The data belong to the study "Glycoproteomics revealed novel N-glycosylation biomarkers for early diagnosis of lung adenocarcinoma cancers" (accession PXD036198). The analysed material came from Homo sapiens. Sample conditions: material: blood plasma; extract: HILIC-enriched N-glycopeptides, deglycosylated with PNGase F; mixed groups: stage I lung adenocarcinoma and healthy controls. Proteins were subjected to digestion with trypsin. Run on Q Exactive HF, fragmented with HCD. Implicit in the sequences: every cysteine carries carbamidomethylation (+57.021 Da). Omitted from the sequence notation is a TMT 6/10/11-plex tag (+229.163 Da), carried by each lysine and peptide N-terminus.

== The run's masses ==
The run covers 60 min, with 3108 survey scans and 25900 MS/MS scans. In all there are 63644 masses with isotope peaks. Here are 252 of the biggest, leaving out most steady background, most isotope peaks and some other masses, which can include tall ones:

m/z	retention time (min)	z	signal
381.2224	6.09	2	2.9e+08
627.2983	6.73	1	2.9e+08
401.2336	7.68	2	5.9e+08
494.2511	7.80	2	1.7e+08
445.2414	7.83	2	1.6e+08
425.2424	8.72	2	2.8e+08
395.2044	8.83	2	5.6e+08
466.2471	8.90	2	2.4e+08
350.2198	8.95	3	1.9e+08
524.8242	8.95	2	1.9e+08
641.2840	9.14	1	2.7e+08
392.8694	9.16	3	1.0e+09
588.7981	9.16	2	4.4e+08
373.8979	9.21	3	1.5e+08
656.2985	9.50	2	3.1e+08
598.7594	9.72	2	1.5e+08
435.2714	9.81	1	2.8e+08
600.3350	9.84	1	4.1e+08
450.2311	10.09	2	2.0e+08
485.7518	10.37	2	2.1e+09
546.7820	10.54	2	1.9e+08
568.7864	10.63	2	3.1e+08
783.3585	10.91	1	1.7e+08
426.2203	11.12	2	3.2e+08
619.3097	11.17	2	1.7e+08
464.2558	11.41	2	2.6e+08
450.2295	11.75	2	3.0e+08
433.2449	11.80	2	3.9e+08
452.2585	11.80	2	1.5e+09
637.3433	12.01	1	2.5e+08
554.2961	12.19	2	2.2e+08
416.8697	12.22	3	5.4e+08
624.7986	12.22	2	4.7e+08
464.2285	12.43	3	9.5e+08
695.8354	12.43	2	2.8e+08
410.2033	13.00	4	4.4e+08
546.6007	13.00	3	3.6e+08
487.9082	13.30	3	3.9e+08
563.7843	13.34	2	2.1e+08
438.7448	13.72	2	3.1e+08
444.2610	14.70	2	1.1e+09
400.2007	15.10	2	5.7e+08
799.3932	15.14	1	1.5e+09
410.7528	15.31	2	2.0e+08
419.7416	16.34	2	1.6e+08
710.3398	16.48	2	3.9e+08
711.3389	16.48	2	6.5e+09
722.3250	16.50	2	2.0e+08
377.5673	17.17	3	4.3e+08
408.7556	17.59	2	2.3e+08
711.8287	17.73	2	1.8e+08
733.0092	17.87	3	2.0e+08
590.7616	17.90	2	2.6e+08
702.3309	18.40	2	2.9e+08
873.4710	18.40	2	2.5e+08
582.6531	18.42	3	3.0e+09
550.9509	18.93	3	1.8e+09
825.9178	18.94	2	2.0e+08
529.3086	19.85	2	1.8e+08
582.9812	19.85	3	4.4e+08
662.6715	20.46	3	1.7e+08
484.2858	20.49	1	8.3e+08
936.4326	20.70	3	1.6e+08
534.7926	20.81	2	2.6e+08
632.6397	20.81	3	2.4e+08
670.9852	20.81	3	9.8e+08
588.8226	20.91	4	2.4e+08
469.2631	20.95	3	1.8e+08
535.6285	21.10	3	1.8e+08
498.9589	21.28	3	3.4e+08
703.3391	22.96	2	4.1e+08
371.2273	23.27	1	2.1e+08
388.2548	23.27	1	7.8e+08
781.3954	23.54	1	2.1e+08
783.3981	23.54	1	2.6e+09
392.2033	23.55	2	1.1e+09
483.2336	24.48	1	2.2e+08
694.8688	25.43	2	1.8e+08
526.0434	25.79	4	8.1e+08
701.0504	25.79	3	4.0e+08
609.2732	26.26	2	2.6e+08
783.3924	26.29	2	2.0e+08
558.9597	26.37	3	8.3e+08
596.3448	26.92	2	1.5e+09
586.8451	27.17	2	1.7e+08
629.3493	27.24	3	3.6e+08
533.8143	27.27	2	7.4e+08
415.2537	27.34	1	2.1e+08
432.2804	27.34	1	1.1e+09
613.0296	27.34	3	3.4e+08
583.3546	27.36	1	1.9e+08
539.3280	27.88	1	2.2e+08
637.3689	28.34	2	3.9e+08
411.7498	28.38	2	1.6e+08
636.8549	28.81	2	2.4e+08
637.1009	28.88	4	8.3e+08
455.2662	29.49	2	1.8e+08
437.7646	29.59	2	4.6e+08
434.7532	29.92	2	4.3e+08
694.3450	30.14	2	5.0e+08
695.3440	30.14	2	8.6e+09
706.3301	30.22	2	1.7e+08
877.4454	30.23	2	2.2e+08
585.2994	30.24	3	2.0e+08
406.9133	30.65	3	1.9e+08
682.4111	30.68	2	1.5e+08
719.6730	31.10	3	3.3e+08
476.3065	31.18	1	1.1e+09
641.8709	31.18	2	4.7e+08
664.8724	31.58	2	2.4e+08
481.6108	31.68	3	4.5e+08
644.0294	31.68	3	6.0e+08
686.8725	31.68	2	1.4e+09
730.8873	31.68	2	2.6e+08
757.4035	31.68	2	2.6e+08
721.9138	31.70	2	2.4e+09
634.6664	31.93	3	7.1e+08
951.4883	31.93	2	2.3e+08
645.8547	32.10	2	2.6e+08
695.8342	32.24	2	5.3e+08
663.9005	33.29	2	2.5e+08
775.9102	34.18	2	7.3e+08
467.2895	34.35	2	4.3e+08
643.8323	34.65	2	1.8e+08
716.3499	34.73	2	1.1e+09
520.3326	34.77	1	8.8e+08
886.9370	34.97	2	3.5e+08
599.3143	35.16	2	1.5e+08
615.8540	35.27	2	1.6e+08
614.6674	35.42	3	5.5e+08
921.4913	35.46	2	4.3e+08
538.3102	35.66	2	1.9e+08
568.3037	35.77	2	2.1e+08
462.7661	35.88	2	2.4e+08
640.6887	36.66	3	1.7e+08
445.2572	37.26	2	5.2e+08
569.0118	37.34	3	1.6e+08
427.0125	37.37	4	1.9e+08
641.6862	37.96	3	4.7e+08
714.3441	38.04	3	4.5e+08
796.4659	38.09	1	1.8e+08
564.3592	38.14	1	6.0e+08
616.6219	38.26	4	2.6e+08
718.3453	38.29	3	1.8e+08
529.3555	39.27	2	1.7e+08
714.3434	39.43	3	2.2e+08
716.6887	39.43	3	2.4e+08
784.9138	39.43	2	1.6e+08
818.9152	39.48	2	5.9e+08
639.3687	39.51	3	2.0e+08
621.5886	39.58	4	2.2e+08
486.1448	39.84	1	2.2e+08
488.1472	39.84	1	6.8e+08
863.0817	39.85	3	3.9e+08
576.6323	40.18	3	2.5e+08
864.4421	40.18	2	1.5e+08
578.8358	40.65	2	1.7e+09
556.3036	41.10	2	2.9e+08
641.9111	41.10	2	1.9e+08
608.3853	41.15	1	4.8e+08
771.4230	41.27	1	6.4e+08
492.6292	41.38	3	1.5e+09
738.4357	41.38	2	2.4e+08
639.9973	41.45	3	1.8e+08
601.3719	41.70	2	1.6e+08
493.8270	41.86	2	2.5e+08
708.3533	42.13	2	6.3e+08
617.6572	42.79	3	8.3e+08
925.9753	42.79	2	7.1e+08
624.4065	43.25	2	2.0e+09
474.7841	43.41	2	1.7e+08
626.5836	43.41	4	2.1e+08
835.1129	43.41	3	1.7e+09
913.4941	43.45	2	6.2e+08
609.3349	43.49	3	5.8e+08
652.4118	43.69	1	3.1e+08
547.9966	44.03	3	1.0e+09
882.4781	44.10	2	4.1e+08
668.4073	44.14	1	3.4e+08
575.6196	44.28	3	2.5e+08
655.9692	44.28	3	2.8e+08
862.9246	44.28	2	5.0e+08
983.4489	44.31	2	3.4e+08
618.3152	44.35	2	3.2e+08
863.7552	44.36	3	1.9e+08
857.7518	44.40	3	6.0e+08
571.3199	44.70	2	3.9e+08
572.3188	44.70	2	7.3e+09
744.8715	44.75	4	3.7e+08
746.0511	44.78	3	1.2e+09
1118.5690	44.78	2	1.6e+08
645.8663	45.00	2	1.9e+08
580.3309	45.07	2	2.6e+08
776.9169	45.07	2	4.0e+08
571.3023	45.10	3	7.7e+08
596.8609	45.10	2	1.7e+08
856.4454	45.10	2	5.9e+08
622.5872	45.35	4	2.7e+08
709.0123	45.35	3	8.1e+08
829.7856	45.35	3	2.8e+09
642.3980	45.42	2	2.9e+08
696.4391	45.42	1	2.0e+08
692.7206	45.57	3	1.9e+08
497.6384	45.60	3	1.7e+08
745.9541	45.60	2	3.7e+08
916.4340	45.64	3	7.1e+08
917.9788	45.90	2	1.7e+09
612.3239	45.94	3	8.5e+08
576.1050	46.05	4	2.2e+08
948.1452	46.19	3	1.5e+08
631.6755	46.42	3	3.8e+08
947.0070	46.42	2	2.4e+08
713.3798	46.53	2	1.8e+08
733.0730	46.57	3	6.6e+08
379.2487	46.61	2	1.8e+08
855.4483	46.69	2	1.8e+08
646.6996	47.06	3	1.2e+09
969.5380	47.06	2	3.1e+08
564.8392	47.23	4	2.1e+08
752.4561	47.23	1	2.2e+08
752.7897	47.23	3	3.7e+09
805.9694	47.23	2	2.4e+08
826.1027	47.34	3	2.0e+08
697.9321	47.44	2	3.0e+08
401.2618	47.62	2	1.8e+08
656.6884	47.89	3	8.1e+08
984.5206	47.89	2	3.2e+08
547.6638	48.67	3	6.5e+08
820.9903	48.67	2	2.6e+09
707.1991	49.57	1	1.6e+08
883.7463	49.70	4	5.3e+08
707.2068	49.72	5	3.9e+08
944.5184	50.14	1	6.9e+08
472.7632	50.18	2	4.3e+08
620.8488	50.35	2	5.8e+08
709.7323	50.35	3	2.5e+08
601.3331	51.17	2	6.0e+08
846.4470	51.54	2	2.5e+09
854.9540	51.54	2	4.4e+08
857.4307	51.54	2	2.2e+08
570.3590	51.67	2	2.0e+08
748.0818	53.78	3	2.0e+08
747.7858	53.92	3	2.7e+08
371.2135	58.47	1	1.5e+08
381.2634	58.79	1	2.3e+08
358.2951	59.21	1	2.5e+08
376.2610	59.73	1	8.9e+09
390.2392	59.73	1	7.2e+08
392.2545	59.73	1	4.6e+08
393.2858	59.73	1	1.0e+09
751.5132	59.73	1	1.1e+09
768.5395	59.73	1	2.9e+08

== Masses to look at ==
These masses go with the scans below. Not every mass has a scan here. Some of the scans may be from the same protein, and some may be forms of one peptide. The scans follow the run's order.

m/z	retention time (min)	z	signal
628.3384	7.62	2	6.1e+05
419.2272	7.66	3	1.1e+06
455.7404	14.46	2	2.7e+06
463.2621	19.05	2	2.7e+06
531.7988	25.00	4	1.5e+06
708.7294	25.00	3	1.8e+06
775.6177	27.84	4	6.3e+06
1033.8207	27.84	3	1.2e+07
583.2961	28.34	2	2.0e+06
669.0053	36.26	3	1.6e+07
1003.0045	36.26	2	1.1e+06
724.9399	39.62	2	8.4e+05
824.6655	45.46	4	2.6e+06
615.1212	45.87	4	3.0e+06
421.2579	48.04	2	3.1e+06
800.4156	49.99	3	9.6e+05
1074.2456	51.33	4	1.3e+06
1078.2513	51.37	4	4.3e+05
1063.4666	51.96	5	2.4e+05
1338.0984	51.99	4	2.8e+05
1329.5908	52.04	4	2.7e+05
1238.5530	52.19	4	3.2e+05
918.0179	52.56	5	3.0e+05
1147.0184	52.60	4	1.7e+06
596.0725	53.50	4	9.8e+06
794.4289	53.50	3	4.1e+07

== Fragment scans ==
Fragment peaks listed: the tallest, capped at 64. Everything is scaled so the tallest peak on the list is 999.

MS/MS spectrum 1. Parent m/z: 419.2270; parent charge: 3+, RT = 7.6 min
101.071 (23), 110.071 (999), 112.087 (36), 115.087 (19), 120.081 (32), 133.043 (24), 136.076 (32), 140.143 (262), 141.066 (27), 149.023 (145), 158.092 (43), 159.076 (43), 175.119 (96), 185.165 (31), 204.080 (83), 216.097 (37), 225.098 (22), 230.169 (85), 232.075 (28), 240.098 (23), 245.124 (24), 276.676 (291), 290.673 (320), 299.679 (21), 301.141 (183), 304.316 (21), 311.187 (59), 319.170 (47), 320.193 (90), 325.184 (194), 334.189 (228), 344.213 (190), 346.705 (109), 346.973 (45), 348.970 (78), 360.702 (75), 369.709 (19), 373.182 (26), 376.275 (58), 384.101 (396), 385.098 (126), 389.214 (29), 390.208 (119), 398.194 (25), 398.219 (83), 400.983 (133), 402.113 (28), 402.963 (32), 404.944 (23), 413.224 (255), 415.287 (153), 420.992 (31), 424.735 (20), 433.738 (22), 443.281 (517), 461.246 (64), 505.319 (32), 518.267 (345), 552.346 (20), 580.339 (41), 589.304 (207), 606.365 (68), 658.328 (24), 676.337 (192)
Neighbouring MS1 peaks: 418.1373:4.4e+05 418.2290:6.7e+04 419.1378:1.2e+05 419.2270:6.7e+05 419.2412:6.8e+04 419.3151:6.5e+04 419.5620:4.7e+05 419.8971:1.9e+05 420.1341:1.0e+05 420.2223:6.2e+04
Peaks accounted for: 175.12 y1 +R, 319.17 y3 +GS, 390.21 y4 +A, 461.25 y5 +A, 518.27 y6 +G, 589.30 y7 +A, 676.34 y8 +S, 344.21 b1 +N, 443.28 b2 +V, 580.34 b3 +H, 290.67 b3^2, 334.19 b4^2 +S, 369.71 b5^2 +A, 398.22 b6^2 +G, 433.74 b7^2 +A, 158.09 y1-NH3, 245.12 y2-NH3, 373.18 y4-NH3, 658.33 y8-H2O, 398.19 y9-H2O^2, 325.18 b4-H2O^2, 360.70 b5-H2O^2, 389.21 b6-H2O^2, 424.74 b7-H2O^2, 415.29 a2, 552.35 a3, 413.22 precursor-H2O^3, 141.07 int SA-H2O, 159.08 int SA, 216.10 int SAG, 225.10 int HS, 110.07 Imm-H, 112.09 Imm-R-NH3, 230.17 tag ion
Leading candidate: NVHSAGAAGSR, almost certain, 99%
Protein: a variant or close relative of Inter-alpha-trypsin inhibitor heavy chain H4 (ITIH4, Q14624)

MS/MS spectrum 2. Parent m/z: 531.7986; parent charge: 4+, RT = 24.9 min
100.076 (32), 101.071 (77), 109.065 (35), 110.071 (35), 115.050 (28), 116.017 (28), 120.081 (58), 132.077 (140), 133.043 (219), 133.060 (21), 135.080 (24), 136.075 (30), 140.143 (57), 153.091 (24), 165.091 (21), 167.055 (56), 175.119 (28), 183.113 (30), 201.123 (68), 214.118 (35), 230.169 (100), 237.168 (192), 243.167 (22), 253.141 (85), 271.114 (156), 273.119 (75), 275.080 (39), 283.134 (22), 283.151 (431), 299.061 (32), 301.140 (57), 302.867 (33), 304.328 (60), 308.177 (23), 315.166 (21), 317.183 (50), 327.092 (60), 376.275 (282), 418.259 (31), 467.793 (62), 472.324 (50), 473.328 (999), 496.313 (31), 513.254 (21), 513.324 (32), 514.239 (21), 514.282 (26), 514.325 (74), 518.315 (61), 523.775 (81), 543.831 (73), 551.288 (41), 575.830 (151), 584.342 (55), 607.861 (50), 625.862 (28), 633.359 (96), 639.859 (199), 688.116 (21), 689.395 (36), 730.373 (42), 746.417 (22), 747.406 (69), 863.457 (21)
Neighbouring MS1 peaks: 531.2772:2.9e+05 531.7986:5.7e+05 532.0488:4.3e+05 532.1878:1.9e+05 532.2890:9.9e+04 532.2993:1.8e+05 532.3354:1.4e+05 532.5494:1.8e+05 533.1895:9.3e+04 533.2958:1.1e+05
Peaks accounted for: 376.28 y1 +K, 473.33 y2 +P, 237.17 y2^2, 633.36 y3 +C, 317.18 y3^2, 747.41 y4 +N, 418.26 b3^2 +KM[+15.9949]T, 467.79 b4^2 +V, 518.32 b5^2 +T, 575.83 b6^2 +D, 639.86 b7^2 +Q, 689.40 b8^2 +V, 746.42 b9^2 +N, 730.37 y4-NH3, 183.11 int TV-H2O, 201.12 int TV, 214.12 int VN, 275.08 int NC, 101.07 Imm-Q, 133.04 Imm-C(cam), 230.17 tag ion
Leading candidate: KM[+15.9949]TVTDQVNCPK, almost certain, 99%
Protein: Apolipoprotein D (APOD, P05090)

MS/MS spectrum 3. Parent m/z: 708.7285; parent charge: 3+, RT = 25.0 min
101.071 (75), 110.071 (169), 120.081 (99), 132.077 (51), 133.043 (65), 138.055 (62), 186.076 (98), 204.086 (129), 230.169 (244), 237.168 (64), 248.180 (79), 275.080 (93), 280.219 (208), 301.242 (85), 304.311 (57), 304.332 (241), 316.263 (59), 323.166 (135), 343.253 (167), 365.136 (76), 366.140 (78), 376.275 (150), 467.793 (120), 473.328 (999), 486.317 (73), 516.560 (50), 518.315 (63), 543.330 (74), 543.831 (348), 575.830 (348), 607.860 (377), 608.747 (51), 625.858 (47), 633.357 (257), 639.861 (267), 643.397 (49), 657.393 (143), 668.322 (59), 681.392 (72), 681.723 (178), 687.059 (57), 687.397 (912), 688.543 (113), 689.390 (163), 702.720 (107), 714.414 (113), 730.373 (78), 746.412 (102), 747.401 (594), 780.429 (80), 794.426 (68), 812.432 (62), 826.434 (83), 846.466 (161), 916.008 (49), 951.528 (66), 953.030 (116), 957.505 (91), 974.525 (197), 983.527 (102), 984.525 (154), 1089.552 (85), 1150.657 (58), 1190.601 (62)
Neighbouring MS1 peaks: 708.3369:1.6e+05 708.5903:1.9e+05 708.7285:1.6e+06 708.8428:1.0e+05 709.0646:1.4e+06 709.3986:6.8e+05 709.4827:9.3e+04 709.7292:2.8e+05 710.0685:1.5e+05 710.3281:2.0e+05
Same neutral mass as scan 2, in a different charge state and at about the same time. Recurring here: that scan's b7^2, b8^2, b9^2, y1, y2, y2^2, y3 and y4.
Peaks accounted for: 376.28 y1 +K, 473.33 y2 +P, 237.17 y2^2, 633.36 y3 +C, 747.40 y4 +N, 846.47 y5 +V, 974.53 y6 +Q, 1089.55 y7 +D, 1190.60 y8 +T, 467.79 b4^2, 518.32 b5^2 +T, 1150.66 b6 +D, 575.83 b6^2, 639.86 b7^2 +Q, 689.39 b8^2 +V, 746.41 b9^2 +N, 826.43 b10^2 +C, 730.37 y4-NH3, 957.51 y6-NH3, 687.40 precursor-CH4SO^3, 702.72 precursor-H2O^3, 275.08 int NC, 101.07 Imm-Q, 133.04 Imm-C(cam), 230.17 tag ion
Leading candidate: KM[+15.9949]TVTDQVNCPK, almost certain, 99%
Protein: Apolipoprotein D (APOD, P05090)

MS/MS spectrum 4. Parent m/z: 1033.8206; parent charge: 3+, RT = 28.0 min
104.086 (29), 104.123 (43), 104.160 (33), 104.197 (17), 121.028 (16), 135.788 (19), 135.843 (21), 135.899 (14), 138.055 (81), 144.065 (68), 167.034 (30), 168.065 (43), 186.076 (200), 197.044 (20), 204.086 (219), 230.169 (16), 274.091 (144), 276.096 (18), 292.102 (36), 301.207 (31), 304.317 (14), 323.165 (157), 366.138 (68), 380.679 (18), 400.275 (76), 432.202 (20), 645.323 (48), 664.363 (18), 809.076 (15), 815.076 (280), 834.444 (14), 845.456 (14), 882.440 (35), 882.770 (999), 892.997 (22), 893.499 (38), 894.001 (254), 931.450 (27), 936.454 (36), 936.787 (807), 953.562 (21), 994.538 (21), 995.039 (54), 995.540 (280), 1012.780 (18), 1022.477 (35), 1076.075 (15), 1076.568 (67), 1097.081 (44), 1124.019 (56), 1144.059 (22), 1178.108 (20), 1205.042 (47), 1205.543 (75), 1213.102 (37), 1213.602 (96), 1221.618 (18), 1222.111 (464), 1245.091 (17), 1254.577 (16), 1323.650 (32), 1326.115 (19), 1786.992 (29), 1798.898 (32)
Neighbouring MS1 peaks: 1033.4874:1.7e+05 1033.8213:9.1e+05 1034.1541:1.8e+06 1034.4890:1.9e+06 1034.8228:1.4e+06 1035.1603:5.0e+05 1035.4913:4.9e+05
Peaks accounted for: none made
Leading candidate: no reliable match

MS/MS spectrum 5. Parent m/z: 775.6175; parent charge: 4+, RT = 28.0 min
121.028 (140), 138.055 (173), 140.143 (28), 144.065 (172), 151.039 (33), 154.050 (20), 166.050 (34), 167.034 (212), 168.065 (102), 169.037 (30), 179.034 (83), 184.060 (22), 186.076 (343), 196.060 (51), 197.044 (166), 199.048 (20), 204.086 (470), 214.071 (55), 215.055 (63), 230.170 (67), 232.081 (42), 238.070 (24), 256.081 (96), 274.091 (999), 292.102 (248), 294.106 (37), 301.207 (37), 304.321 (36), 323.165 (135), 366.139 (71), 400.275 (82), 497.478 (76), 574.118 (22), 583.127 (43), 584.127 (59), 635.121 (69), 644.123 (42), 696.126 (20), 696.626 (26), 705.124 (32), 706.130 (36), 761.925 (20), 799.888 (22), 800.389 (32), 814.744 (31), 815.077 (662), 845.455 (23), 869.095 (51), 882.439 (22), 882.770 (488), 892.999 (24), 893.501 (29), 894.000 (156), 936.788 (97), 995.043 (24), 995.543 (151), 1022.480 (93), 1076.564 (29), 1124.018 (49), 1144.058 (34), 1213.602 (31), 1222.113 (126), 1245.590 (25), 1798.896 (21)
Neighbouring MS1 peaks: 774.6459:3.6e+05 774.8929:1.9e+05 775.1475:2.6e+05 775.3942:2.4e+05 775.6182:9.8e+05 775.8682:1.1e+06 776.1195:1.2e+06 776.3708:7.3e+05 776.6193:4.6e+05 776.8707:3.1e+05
Peaks accounted for: none made
Leading candidate: unidentified

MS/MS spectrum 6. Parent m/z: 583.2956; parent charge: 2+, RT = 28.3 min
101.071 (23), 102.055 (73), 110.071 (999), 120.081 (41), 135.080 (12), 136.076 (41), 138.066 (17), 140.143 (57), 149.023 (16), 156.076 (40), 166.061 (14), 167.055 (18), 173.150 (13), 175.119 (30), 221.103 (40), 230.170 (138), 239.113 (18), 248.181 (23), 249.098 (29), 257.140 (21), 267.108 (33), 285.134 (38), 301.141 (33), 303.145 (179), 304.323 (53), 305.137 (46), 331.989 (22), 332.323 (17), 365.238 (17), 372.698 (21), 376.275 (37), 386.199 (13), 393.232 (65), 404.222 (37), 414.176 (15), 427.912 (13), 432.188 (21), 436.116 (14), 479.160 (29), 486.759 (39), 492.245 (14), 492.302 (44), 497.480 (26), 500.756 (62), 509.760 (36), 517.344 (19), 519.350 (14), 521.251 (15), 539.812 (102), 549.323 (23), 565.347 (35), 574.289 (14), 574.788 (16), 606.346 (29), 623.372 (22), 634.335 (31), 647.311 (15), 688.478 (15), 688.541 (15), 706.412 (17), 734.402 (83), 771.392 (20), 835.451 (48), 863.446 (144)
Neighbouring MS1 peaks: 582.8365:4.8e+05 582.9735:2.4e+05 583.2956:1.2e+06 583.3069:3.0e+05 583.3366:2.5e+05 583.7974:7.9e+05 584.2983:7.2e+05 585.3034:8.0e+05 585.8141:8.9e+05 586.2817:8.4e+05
Peaks accounted for: 303.15 y2 +HF, 432.19 y3 +E, 393.23 b1 +Y, 492.30 b2 +V, 549.32 b3 +G, 606.35 b4 +G, 734.40 b5 +Q, 863.45 b6 +E, 500.76 b7^2 +H, 285.13 y2-H2O, 414.18 y3-H2O, 492.25 b7-NH3^2, 365.24 a1, 706.41 a5, 835.45 a6, 574.29 precursor-H2O^2, 574.79 precursor-NH3^2, 239.11 int EH-CO, 249.10 int EH-H2O, 267.11 int EH, 101.07 Imm-Q, 102.06 Imm-E, 110.07 Imm-H, 120.08 Imm-F, 136.08 Imm-Y, 230.17 tag ion
Leading candidate: YVGGQEHF, almost certain, 99%
Protein: Alpha-1-acid glycoprotein 1 (ORM1, P02763)

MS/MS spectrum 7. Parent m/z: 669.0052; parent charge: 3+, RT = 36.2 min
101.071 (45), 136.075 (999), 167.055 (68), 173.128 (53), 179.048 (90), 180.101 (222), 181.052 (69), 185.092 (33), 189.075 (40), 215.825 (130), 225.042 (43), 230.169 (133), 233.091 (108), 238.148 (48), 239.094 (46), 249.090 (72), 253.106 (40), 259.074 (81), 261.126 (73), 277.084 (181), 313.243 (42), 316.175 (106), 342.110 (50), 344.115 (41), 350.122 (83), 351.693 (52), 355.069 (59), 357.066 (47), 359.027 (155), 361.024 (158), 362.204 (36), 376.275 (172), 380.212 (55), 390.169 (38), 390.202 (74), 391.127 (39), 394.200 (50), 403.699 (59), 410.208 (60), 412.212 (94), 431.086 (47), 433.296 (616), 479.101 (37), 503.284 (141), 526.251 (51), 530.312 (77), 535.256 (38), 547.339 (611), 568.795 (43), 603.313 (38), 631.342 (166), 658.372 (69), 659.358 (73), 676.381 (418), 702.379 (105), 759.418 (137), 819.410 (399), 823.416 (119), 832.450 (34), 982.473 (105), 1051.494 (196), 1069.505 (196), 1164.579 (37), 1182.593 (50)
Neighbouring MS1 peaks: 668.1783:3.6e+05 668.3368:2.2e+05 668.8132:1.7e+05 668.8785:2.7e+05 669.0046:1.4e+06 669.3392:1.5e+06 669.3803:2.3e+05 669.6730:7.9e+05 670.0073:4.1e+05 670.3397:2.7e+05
Peaks accounted for: 376.28 y1 +K, 433.30 y2 +G, 547.34 y3 +N, 676.38 y4 +E, 823.42 y5 +M[+15.9949], 412.21 y5^2, 390.20 b1 +C, 503.28 b2 +I, 631.34 b3 +Q, 702.38 b4 +A, 530.31 y3-NH3, 658.37 y4-H2O, 659.36 y4-NH3, 759.42 y5-CH4SO, 380.21 y5-CH4SO^2, 403.70 y5-NH3^2, 362.20 a1, 249.09 int M[+15.9949]E-CO, 259.07 int M[+15.9949]E-H2O, 261.13 int LM[+15.9949], 277.08 int M[+15.9949]E, 390.17 int LM[+15.9949]E, 391.13 int M[+15.9949]EN, 101.07 Imm-Q, 136.08 Imm-Y, 230.17 tag ion
Leading candidate: CIQAN[+0.9840]YSLM[+15.9949]ENGK via the M+2 peak, more likely than not, 65% or CIQANYSLM[+15.9949]ENGK via the M+3 peak, less likely, 25%
A deamidated peptide is hard to tell from a heavier isotope of the unmodified one.
Protein: Apolipoprotein D (APOD, P05090)

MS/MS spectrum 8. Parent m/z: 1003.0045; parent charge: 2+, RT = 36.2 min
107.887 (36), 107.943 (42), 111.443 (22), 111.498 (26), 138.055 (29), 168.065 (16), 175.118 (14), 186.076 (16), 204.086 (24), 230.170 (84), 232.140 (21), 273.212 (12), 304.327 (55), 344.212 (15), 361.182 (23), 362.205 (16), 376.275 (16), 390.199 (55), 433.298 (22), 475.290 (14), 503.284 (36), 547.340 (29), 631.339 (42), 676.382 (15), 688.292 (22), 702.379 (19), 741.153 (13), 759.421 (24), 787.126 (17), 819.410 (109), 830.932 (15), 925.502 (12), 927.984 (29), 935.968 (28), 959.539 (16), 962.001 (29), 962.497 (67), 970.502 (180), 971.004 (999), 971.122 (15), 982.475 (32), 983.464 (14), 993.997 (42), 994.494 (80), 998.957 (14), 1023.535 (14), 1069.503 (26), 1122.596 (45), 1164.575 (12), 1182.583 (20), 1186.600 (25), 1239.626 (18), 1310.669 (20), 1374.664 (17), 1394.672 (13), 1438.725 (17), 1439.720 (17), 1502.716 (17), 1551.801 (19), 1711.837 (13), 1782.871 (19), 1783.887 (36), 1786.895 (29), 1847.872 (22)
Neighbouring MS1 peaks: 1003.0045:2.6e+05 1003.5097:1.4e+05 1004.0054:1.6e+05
Peaks accounted for: 376.28 y1 +K, 433.30 y2 +G, 547.34 y3 +N, 676.38 y4 +E, 1023.54 y7 +SLM[+15.9949], 1186.60 y8 +Y, 390.20 b1 +C, 503.28 b2 +I, 631.34 b3 +Q, 702.38 b4 +A, 759.42 y5-CH4SO, 959.54 y7-CH4SO, 1122.60 y8-CH4SO, 362.21 a1, 475.29 a2, 230.17 tag ion
Leading candidate: CIQANYSLM[+15.9949]ENGK via the M+3 peak, about even, 50% or CIQAN[+0.9840]YSLM[+15.9949]ENGK via the M+2 peak, about even, 40%
A deamidated peptide is hard to tell from a heavier isotope of the unmodified one.
Protein: Apolipoprotein D (APOD, P05090)

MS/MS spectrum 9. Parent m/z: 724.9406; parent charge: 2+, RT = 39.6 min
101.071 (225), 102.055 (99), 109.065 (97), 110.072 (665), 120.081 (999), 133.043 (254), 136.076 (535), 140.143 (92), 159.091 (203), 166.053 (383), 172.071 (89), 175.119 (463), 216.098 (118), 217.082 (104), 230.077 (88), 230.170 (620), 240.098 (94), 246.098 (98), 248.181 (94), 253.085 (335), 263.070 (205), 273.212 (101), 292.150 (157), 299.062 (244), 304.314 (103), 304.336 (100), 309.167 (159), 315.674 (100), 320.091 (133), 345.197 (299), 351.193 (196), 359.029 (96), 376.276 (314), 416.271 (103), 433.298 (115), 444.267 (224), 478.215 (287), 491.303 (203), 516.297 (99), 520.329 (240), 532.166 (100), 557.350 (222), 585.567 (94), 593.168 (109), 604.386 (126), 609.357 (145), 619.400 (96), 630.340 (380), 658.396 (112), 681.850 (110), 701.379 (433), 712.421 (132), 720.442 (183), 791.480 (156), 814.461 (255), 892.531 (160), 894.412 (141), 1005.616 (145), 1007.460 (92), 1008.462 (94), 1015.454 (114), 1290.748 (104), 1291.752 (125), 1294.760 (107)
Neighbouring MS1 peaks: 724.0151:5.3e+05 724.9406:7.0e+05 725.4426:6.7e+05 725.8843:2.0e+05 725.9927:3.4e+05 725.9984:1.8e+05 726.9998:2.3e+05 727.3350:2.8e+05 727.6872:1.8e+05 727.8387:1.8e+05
Peaks accounted for: 376.28 y1 +K, 433.30 y2 +G, 520.33 y3 +S, 619.40 y4 +V, 720.44 y5 +T, 791.48 y6 +A, 892.53 y7 +T, 1005.62 y8 +L, 345.20 b1 +D, 444.27 b2 +V, 557.35 b3 +L, 658.40 b4 +T, 416.27 a2, 230.17 tag ion
Leading candidate: DVLTATVSGK, almost certain, 99%
Protein: Inter-alpha-trypsin inhibitor heavy chain H4 (ITIH4, Q14624)

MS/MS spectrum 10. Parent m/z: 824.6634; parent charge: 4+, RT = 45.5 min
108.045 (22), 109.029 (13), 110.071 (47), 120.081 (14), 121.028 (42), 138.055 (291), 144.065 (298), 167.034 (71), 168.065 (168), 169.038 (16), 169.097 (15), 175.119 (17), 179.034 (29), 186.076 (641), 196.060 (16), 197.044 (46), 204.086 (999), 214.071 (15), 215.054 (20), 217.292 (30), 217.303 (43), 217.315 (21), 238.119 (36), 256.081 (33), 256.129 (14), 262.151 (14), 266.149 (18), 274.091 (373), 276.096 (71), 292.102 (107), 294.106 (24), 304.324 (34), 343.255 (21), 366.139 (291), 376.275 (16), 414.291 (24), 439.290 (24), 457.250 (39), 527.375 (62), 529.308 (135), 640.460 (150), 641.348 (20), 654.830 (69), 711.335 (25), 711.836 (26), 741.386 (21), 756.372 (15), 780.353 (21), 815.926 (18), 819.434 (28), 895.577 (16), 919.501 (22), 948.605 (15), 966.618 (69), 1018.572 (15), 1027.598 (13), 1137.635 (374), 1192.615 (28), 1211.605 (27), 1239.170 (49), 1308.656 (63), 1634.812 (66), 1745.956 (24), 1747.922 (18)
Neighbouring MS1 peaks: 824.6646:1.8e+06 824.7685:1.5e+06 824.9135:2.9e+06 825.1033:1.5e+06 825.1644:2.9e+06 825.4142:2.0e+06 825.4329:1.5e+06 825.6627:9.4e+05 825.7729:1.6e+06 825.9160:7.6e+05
Peaks accounted for: 175.12 y1 +R, 262.15 y2 +S, 529.31 y5 +PAV, 741.39 y7 +PD, 1211.61 y12, 1308.66 y13 +P, 654.83 y13^2, 1634.81 y17, 343.26 b1 +L, 414.29 b2 +A, 527.38 b3 +I, 640.46 b4 +L, 895.58 b7 +PAS, 966.62 b8 +A, 1745.96 b16, 948.61 b8-H2O, 138.06 ox HexNAc fragment, 144.07 ox HexNAc fragment, 168.07 ox HexNAc-2H2O, 186.08 ox HexNAc-H2O, 204.09 ox HexNAc, 274.09 ox NeuAc-H2O, 292.10 ox NeuAc, 366.14 ox HexHexNAc, 1137.64 Y0^2, 1239.17 Y1^2, 169.10 int PA, 238.12 int PAS-H2O, 256.13 int PAS, 266.15 int APP
Leading candidate: LAILPASAPPATSNPDPAVSR plus O-linked sugar of composition HexNAc2Hex2NeuAc1 (+1021.360 Da), site not determined, highly likely, 90%
Protein: Inter-alpha-trypsin inhibitor heavy chain H4 (ITIH4, Q14624)

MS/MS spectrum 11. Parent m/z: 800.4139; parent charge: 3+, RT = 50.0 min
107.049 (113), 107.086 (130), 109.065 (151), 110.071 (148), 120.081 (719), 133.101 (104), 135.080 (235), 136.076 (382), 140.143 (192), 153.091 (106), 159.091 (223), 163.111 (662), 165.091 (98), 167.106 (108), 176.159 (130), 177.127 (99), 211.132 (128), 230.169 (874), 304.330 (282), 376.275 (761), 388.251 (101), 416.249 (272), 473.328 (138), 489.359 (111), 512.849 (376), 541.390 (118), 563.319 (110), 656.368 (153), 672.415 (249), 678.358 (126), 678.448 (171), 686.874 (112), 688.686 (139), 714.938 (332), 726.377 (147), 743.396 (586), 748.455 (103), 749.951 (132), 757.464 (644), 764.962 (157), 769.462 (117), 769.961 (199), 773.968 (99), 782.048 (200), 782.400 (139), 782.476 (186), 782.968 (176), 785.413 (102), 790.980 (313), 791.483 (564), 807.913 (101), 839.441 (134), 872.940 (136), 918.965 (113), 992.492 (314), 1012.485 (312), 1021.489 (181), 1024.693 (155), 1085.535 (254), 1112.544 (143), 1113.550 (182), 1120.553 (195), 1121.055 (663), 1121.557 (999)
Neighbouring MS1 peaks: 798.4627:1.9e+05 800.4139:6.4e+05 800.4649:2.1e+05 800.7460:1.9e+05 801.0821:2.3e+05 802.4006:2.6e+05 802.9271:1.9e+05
Peaks accounted for: 376.28 y1 +K, 416.25 b1 +W, 563.32 b2 +F, 726.38 b3 +Y, 743.40 b10^2, 807.91 b11^2 +E, 388.25 a1, 120.08 Imm-F, 136.08 Imm-Y, 159.09 Imm-W, 230.17 tag ion
Leading candidate: WFYIASAFRNEEYN[+0.9840]K via the M+2 peak, less likely, 30% or WFYIASAFRNEEYNK via the M+3 peak, less likely, 10%
A deamidated peptide is hard to tell from a heavier isotope of the unmodified one.
Protein: Alpha-1-acid glycoprotein 1 (ORM1, P02763) (or a close relative), if the peptide is right

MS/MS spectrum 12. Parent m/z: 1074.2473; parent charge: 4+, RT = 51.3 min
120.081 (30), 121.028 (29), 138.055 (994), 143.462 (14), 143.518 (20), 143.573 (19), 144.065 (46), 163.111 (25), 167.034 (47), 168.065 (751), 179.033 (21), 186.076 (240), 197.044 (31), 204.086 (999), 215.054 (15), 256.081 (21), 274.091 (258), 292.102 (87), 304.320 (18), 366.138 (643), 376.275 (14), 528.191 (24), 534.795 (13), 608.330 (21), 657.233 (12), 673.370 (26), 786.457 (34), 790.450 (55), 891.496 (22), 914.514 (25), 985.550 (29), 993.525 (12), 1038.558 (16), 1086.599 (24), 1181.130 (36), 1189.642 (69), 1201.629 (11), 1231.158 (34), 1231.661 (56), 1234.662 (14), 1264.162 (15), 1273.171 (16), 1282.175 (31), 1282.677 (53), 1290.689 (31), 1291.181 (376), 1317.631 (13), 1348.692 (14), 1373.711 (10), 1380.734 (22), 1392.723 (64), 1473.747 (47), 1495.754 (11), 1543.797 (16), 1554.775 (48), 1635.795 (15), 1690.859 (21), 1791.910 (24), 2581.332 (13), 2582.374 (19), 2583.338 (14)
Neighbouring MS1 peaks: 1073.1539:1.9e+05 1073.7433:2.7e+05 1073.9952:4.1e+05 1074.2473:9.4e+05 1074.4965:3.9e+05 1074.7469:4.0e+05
Peaks accounted for: 376.28 y1 +K, 673.37 b4, 786.46 b5 +I, 914.51 b6 +Q, 985.55 b7 +A, 1086.60 b8 +T, 1380.73 b10 +FF, 1543.80 b11 +Y, 1690.86 b12 +F, 1791.91 b13 +T, 138.06 ox HexNAc fragment, 144.07 ox HexNAc fragment, 168.07 ox HexNAc-2H2O, 186.08 ox HexNAc-H2O, 204.09 ox HexNAc, 274.09 ox NeuAc-H2O, 292.10 ox NeuAc, 366.14 ox HexHexNAc, 528.19 ox Hex2HexNAc, 657.23 ox HexHexNAcNeuAc, 1189.64 Y0^2, 1291.18 Y1^2, 1392.72 Y2^2, 1473.75 Y3^2, 1554.78 Y4^2, 1635.80 Y5^2, 120.08 Imm-F
Leading candidate: SVQEIQATFFYFTPN[+1913.6770]K via the M+2 peak, highly likely, 90%
Protein: Alpha-1-acid glycoprotein 1 (ORM1, P02763) (or a close relative)

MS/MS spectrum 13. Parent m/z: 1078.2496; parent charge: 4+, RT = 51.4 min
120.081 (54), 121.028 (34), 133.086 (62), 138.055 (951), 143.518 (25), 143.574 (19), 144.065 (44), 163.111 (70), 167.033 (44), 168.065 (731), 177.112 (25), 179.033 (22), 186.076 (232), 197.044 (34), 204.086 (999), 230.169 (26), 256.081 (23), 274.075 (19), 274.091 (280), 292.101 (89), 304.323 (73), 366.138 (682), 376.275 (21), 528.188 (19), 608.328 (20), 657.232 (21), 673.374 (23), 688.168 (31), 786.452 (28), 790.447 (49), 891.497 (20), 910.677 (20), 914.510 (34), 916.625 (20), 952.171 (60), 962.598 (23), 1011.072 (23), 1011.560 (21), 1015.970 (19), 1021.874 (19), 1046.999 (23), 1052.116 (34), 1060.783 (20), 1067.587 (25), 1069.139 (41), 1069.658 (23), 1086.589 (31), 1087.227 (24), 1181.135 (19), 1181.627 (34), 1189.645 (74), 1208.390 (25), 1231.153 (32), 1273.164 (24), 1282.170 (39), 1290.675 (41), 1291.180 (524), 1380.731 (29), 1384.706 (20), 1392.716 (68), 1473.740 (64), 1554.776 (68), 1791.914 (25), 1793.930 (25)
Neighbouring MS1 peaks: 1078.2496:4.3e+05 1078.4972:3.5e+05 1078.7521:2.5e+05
Peaks accounted for: 376.28 y1 +K, 673.37 b4, 786.45 b5 +I, 914.51 b6 +Q, 1086.59 b8 +AT, 1380.73 b10 +FF, 1791.91 b13 +YFT, 138.06 ox HexNAc fragment, 144.07 ox HexNAc fragment, 168.07 ox HexNAc-2H2O, 186.08 ox HexNAc-H2O, 204.09 ox HexNAc, 366.14 ox HexHexNAc, 528.19 ox Hex2HexNAc, 1189.65 Y0^2, 1291.18 Y1^2, 1392.72 Y2^2, 1473.74 Y3^2, 1554.78 Y4^2, 120.08 Imm-F, 230.17 tag ion
Leading candidate: SVQEIQATFFYFTPNK carrying about 1931 Da of N-glycan of unsettled composition, taking the precursor as the M+1 isotope peak, highly likely, 90%
Protein: Alpha-1-acid glycoprotein 1 (ORM1, P02763) (or a close relative)

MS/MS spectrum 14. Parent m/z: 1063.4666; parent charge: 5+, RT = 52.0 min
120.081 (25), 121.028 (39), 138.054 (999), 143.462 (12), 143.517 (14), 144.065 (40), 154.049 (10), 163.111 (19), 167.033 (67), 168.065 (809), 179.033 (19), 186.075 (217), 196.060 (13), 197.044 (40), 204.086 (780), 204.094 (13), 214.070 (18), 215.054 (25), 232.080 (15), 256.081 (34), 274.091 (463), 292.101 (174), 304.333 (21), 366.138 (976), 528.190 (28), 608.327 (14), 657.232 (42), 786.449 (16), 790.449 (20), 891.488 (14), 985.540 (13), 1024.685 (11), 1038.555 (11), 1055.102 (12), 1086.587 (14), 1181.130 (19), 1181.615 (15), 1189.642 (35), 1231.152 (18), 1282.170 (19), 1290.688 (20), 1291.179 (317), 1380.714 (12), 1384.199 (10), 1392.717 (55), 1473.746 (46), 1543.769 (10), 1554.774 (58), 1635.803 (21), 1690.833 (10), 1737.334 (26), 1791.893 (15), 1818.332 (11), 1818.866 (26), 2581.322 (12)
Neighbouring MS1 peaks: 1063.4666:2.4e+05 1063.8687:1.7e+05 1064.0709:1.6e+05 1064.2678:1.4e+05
Peaks accounted for: 786.45 b5, 985.54 b7 +QA, 1086.59 b8 +T, 1380.71 b10 +FF, 1543.77 b11 +Y, 1791.89 b13 +FT, 138.05 ox HexNAc fragment, 144.07 ox HexNAc fragment, 168.07 ox HexNAc-2H2O, 186.08 ox HexNAc-H2O, 204.09 ox HexNAc, 274.09 ox NeuAc-H2O, 292.10 ox NeuAc, 366.14 ox HexHexNAc, 528.19 ox Hex2HexNAc, 657.23 ox HexHexNAcNeuAc, 1189.64 Y0^2, 1291.18 Y1^2, 1392.72 Y2^2, 1473.75 Y3^2, 1554.77 Y4^2, 1635.80 Y5^2, 2581.32 Y1, 120.08 Imm-F
Leading candidate: SVQEIQATFFYFTPN[+2935.0368]K, highly likely, 90%
Protein: Alpha-1-acid glycoprotein 1 (ORM1, P02763) (or a close relative)

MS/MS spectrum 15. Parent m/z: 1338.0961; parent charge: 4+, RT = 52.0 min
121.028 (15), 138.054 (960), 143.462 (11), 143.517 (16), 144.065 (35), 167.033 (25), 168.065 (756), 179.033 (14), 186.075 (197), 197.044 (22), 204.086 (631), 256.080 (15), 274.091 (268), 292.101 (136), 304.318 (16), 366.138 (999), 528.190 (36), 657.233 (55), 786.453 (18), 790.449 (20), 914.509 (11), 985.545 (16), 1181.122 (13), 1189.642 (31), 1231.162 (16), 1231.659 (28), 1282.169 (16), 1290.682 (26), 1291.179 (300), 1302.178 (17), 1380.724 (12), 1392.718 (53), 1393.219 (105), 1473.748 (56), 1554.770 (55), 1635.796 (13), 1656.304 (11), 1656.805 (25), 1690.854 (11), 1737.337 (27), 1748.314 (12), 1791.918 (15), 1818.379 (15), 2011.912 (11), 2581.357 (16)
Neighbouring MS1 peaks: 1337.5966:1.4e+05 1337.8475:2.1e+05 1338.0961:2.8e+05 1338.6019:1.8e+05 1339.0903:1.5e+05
Peaks accounted for: 786.45 b5, 914.51 b6 +Q, 985.55 b7 +A, 1380.72 b10 +TFF, 1690.85 b12 +YF, 1791.92 b13 +T, 138.05 ox HexNAc fragment, 144.07 ox HexNAc fragment, 168.07 ox HexNAc-2H2O, 186.08 ox HexNAc-H2O, 204.09 ox HexNAc, 366.14 ox HexHexNAc, 528.19 ox Hex2HexNAc, 1189.64 Y0^2, 1291.18 Y1^2, 1392.72 Y2^2, 1473.75 Y3^2, 1554.77 Y4^2, 1635.80 Y5^2, 2581.36 Y1, 1393.22 Y2^2 13C
Leading candidate: SVQEIQATFFYFTPNK plus an N-glycan near 2969 Da; its composition is open, taking the precursor as the M+2 isotope peak, highly likely, 90%
Protein: Alpha-1-acid glycoprotein 1 (ORM1, P02763) (or a close relative)

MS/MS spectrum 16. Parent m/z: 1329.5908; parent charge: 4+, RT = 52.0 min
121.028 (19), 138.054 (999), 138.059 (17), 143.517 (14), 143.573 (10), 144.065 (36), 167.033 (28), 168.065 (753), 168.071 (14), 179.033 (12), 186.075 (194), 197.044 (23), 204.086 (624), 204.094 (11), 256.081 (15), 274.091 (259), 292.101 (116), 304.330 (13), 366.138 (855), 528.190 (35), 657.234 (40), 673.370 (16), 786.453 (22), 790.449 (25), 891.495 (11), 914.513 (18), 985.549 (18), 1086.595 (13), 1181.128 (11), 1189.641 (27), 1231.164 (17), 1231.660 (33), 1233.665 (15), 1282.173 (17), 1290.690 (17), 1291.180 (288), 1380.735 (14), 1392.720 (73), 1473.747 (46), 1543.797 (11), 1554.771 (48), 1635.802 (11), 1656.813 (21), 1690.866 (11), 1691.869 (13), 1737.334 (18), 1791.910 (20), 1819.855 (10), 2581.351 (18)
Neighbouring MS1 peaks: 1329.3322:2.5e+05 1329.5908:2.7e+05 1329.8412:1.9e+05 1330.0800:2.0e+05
Peaks accounted for: 673.37 b4, 786.45 b5 +I, 914.51 b6 +Q, 985.55 b7 +A, 1086.60 b8 +T, 1233.67 b9 +F, 1380.74 b10 +F, 1543.80 b11 +Y, 1690.87 b12 +F, 1791.91 b13 +T, 138.05 ox HexNAc fragment, 144.07 ox HexNAc fragment, 168.07 ox HexNAc-2H2O, 186.08 ox HexNAc-H2O, 204.09 ox HexNAc, 274.09 ox NeuAc-H2O, 292.10 ox NeuAc, 366.14 ox HexHexNAc, 528.19 ox Hex2HexNAc, 657.23 ox HexHexNAcNeuAc, 1189.64 Y0^2, 1291.18 Y1^2, 1392.72 Y2^2, 1473.75 Y3^2, 1554.77 Y4^2, 1635.80 Y5^2, 2581.35 Y1, 1691.87 b12 13C
Leading candidate: SVQEIQATFFYFTPN[+2935.0368]K via the M+2 peak, highly likely, 90%
Protein: Alpha-1-acid glycoprotein 1 (ORM1, P02763) (or a close relative)

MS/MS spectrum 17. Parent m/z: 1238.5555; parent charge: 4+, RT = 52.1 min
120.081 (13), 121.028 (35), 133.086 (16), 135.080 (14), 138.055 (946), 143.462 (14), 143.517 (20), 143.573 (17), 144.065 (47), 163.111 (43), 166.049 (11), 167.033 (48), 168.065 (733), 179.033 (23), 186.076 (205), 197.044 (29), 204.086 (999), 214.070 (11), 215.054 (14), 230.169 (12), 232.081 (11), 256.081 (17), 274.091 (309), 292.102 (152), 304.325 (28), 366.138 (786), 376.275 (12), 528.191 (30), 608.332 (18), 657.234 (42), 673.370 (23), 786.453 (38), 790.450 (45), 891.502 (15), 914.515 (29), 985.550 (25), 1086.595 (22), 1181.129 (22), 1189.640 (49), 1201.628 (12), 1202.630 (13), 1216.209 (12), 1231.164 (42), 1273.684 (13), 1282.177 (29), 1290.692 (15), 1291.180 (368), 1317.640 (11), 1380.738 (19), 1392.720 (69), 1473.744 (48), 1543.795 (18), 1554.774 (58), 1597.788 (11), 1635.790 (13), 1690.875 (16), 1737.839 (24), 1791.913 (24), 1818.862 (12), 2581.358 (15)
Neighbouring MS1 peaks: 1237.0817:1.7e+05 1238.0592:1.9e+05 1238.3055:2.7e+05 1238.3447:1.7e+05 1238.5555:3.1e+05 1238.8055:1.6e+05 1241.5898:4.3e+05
Peaks accounted for: 376.28 y1 +K, 673.37 b4, 786.45 b5 +I, 914.52 b6 +Q, 985.55 b7 +A, 1086.60 b8 +T, 1380.74 b10 +FF, 1543.80 b11 +Y, 1690.88 b12 +F, 1791.91 b13 +T, 138.06 ox HexNAc fragment, 144.07 ox HexNAc fragment, 168.07 ox HexNAc-2H2O, 186.08 ox HexNAc-H2O, 204.09 ox HexNAc, 274.09 ox NeuAc-H2O, 292.10 ox NeuAc, 366.14 ox HexHexNAc, 528.19 ox Hex2HexNAc, 657.23 ox HexHexNAcNeuAc, 1189.64 Y0^2, 1291.18 Y1^2, 1392.72 Y2^2, 1473.74 Y3^2, 1554.77 Y4^2, 1635.79 Y5^2, 2581.36 Y1, 120.08 Imm-F, 230.17 tag ion
Leading candidate: SVQEIQATFFYFTPNK, glycosylated (about 2571 Da of glycan, composition uncertain), taking the precursor as the M+2 isotope peak, highly likely, 90%
Protein: Alpha-1-acid glycoprotein 1 (ORM1, P02763) (or a close relative)

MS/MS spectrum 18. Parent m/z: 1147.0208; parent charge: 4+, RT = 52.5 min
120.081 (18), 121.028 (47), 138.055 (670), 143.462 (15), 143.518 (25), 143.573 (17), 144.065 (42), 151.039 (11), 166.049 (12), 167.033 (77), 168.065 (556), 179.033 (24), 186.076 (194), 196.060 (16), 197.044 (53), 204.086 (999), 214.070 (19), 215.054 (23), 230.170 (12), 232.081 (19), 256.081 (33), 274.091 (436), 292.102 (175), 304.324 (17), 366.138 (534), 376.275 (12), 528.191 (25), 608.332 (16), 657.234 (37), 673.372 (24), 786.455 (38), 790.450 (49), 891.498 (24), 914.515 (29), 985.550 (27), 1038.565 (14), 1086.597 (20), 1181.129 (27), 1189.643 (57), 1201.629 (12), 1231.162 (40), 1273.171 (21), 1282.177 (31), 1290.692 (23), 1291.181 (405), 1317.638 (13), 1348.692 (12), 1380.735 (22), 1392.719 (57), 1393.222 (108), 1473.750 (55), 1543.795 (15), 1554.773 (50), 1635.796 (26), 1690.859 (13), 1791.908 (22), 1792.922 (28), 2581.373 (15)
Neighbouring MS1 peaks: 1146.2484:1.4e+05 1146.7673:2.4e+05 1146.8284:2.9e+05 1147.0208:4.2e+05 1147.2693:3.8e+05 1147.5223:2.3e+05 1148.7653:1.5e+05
Peaks accounted for: 376.28 y1 +K, 673.37 b4, 786.46 b5 +I, 914.52 b6 +Q, 985.55 b7 +A, 1086.60 b8 +T, 1380.74 b10 +FF, 1543.80 b11 +Y, 1690.86 b12 +F, 1791.91 b13 +T, 138.06 ox HexNAc fragment, 144.07 ox HexNAc fragment, 168.07 ox HexNAc-2H2O, 186.08 ox HexNAc-H2O, 204.09 ox HexNAc, 274.09 ox NeuAc-H2O, 292.10 ox NeuAc, 366.14 ox HexHexNAc, 528.19 ox Hex2HexNAc, 657.23 ox HexHexNAcNeuAc, 1189.64 Y0^2, 1291.18 Y1^2, 1392.72 Y2^2, 1473.75 Y3^2, 1554.77 Y4^2, 1635.80 Y5^2, 2581.37 Y1, 120.08 Imm-F, 230.17 tag ion, 1393.22 Y2^2 13C, 1792.92 b13 13C
Leading candidate: SVQEIQATFFYFTPN[+2204.7724]K via the M+2 peak, highly likely, 90%
Protein: Alpha-1-acid glycoprotein 1 (ORM1, P02763) (or a close relative)

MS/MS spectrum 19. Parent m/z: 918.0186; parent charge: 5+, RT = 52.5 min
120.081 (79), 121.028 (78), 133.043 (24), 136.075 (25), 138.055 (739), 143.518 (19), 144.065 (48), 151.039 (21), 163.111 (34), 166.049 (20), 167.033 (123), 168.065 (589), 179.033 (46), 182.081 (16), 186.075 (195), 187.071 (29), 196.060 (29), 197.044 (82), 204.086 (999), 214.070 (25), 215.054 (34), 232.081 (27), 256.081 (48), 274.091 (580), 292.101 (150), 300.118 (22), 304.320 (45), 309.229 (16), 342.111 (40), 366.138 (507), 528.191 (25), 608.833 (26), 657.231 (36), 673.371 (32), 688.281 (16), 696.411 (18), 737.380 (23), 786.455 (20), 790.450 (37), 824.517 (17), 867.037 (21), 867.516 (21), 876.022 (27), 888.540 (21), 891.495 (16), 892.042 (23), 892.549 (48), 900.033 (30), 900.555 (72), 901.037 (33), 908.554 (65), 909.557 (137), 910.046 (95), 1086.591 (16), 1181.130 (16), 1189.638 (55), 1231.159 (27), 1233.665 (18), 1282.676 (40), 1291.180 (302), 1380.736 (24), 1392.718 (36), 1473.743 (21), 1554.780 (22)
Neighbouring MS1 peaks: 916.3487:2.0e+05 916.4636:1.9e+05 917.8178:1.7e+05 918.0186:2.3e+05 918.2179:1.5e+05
Peaks accounted for: 673.37 b4, 786.46 b5 +I, 1086.59 b8 +QAT, 1233.67 b9 +F, 1380.74 b10 +F, 138.06 ox HexNAc fragment, 144.07 ox HexNAc fragment, 168.07 ox HexNAc-2H2O, 186.08 ox HexNAc-H2O, 204.09 ox HexNAc, 274.09 ox NeuAc-H2O, 292.10 ox NeuAc, 366.14 ox HexHexNAc, 528.19 ox Hex2HexNAc, 657.23 ox HexHexNAcNeuAc, 737.38 Y3^4, 1189.64 Y0^2, 1291.18 Y1^2, 1392.72 Y2^2, 1473.74 Y3^2, 1554.78 Y4^2, 120.08 Imm-F, 136.08 Imm-Y
Leading candidate: SVQEIQATFFYFTPNK with an N-glycan of about 2206 Da, composition not settled, taking the precursor as the M+2 isotope peak, highly likely, 90%
Protein: Alpha-1-acid glycoprotein 1 (ORM1, P02763) (or a close relative)

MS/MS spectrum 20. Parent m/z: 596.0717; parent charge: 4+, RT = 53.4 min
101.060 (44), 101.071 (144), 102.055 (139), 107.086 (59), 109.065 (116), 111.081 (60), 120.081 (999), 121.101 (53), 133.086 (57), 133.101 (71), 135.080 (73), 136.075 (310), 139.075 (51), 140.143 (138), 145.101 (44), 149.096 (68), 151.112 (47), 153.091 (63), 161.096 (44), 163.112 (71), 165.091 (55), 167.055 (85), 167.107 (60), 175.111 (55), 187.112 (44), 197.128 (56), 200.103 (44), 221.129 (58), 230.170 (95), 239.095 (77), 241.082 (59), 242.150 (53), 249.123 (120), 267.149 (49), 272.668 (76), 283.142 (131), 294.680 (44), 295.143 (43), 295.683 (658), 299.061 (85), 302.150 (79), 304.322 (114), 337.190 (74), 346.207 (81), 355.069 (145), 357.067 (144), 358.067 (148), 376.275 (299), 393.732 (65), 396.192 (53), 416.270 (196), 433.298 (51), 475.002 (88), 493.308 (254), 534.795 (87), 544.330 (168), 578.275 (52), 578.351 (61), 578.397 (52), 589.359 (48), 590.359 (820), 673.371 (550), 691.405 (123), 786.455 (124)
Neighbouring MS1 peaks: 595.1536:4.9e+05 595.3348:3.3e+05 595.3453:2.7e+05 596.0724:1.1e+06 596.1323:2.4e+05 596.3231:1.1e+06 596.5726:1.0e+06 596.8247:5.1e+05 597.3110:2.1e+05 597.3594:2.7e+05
Peaks accounted for: 376.28 y1 +K, 294.68 y3^2 +PN[+0.9840], 416.27 b2 +SV, 544.33 b3 +Q, 673.37 b4 +E, 786.46 b5 +I, 396.19 int TFF, 101.07 Imm-Q, 102.06 Imm-E, 120.08 Imm-F, 136.08 Imm-Y, 230.17 tag ion
Leading candidate: SVQEIQATFFYFTPN[+0.9840]K via the M+2 peak, about even, 60% or SVQEIQATFFYFTPNK via the M+3 peak, less likely, 5%
A deamidated peptide is hard to tell from a heavier isotope of the unmodified one.
Protein: Alpha-1-acid glycoprotein 1 (ORM1, P02763) (or a close relative), if the peptide is right

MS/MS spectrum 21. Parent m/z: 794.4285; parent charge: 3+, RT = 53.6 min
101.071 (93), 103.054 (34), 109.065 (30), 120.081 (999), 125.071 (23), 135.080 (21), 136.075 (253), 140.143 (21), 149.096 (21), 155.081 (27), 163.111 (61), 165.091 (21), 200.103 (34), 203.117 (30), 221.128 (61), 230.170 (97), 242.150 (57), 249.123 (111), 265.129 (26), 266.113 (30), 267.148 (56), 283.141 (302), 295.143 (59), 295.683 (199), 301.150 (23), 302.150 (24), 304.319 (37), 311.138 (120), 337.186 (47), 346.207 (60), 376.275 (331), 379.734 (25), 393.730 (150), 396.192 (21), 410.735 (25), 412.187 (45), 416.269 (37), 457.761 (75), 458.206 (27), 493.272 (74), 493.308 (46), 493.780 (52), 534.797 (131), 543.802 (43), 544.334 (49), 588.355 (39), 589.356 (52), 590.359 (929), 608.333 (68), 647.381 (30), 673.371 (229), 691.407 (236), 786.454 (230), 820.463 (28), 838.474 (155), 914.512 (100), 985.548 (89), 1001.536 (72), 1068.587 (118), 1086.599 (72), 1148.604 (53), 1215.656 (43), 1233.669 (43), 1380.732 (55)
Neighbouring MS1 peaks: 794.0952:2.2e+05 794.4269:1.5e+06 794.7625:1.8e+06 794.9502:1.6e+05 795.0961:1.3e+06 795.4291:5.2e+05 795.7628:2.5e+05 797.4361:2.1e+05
Peaks accounted for: 376.28 y1 +K, 588.36 y3 +PN[+0.9840], 416.27 b2 +SV, 673.37 b4 +QE, 786.45 b5 +I, 914.51 b6 +Q, 985.55 b7 +A, 1086.60 b8 +T, 1233.67 b9 +F, 1380.73 b10 +F, 1068.59 b8-H2O, 1215.66 b9-H2O, 283.14 int QAT-H2O, 301.15 int QAT, 396.19 int TFF, 412.19 int YFT, 458.21 int FFY, 101.07 Imm-Q, 120.08 Imm-F, 136.08 Imm-Y, 230.17 tag ion, 589.36 y3 13C, 590.36 y3 13C2
Leading candidate: SVQEIQATFFYFTPN[+0.9840]K via the M+2 peak, more likely than not, 80% or SVQEIQATFFYFTPNK via the M+3 peak, less likely, 5%
A deamidated peptide is hard to tell from a heavier isotope of the unmodified one.
Protein: Alpha-1-acid glycoprotein 1 (ORM1, P02763) (or a close relative)

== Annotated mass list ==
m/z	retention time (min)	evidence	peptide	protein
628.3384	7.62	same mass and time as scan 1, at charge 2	NVHSAGAAGSR	a variant or close relative of ITIH4
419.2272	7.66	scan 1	NVHSAGAAGSR	a variant or close relative of ITIH4
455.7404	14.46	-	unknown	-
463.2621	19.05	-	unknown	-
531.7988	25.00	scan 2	KM[+15.9949]TVTDQVNCPK	APOD
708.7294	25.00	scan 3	KM[+15.9949]TVTDQVNCPK	APOD
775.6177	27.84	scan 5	unknown	-
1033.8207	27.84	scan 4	unknown	-
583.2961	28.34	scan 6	YVGGQEHF	ORM1
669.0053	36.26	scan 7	CIQAN[+0.9840]YSLM[+15.9949]ENGK via the M+2 peak (uncertain)	APOD
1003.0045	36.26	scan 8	CIQANYSLM[+15.9949]ENGK via the M+3 peak (uncertain)	APOD
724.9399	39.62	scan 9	DVLTATVSGK	ITIH4
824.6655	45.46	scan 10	LAILPASAPPATSNPDPAVSR and O-linked sugar of composition HexNAc2Hex2NeuAc1 (+1021.360 Da), position not fixed by the fragments	ITIH4
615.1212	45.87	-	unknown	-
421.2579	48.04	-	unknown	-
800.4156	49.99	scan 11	WFYIASAFRNEEYN[+0.9840]K via the M+2 peak (only a guess)	ORM1 (or a close relative), if the peptide is right
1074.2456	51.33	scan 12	SVQEIQATFFYFTPN[+1913.6770]K via the M+2 peak	ORM1 (or a close relative)
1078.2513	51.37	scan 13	SVQEIQATFFYFTPNK plus an N-glycan near 1931 Da; its composition is open, taking the precursor as the M+1 isotope peak	ORM1 (or a close relative)
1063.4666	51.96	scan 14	SVQEIQATFFYFTPN[+2935.0368]K	ORM1 (or a close relative)
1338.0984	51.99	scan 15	SVQEIQATFFYFTPNK plus an N-glycan near 2969 Da; its composition is open, taking the precursor as the M+2 isotope peak	ORM1 (or a close relative)
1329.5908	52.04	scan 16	SVQEIQATFFYFTPN[+2935.0368]K via the M+2 peak	ORM1 (or a close relative)
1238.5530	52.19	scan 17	SVQEIQATFFYFTPNK, glycosylated (about 2571 Da of glycan, composition uncertain), taking the precursor as the M+2 isotope peak	ORM1 (or a close relative)
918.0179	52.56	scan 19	SVQEIQATFFYFTPNK plus an N-glycan near 2206 Da; its composition is open, taking the precursor as the M+2 isotope peak	ORM1 (or a close relative)
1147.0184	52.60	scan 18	SVQEIQATFFYFTPN[+2204.7724]K via the M+2 peak	ORM1 (or a close relative)
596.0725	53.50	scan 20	SVQEIQATFFYFTPN[+0.9840]K via the M+2 peak (uncertain)	ORM1 (or a close relative), if the peptide is right
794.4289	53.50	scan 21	SVQEIQATFFYFTPN[+0.9840]K via the M+2 peak (uncertain)	ORM1 (or a close relative)

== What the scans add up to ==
- Scans 1, 9 and 10: 3 peptides of Inter-alpha-trypsin inhibitor heavy chain H4 (ITIH4, Q14624) or of its close relatives.
- Scans 2, 3, 7 and 8: 2 peptides of Apolipoprotein D (APOD, P05090). These scans cover residues 61-73 and 176-187 of its 189 residues.
- Scans 6, 12, 13, 14, 15, 16, 17, 18, 19 and 21: 2 peptides of Alpha-1-acid glycoprotein 1 (ORM1, P02763). These scans cover residues 58-73 and 109-116 of its 201 residues. 1 of the peptides could also come from a close relative. Scans 11 and 20 may belong here too.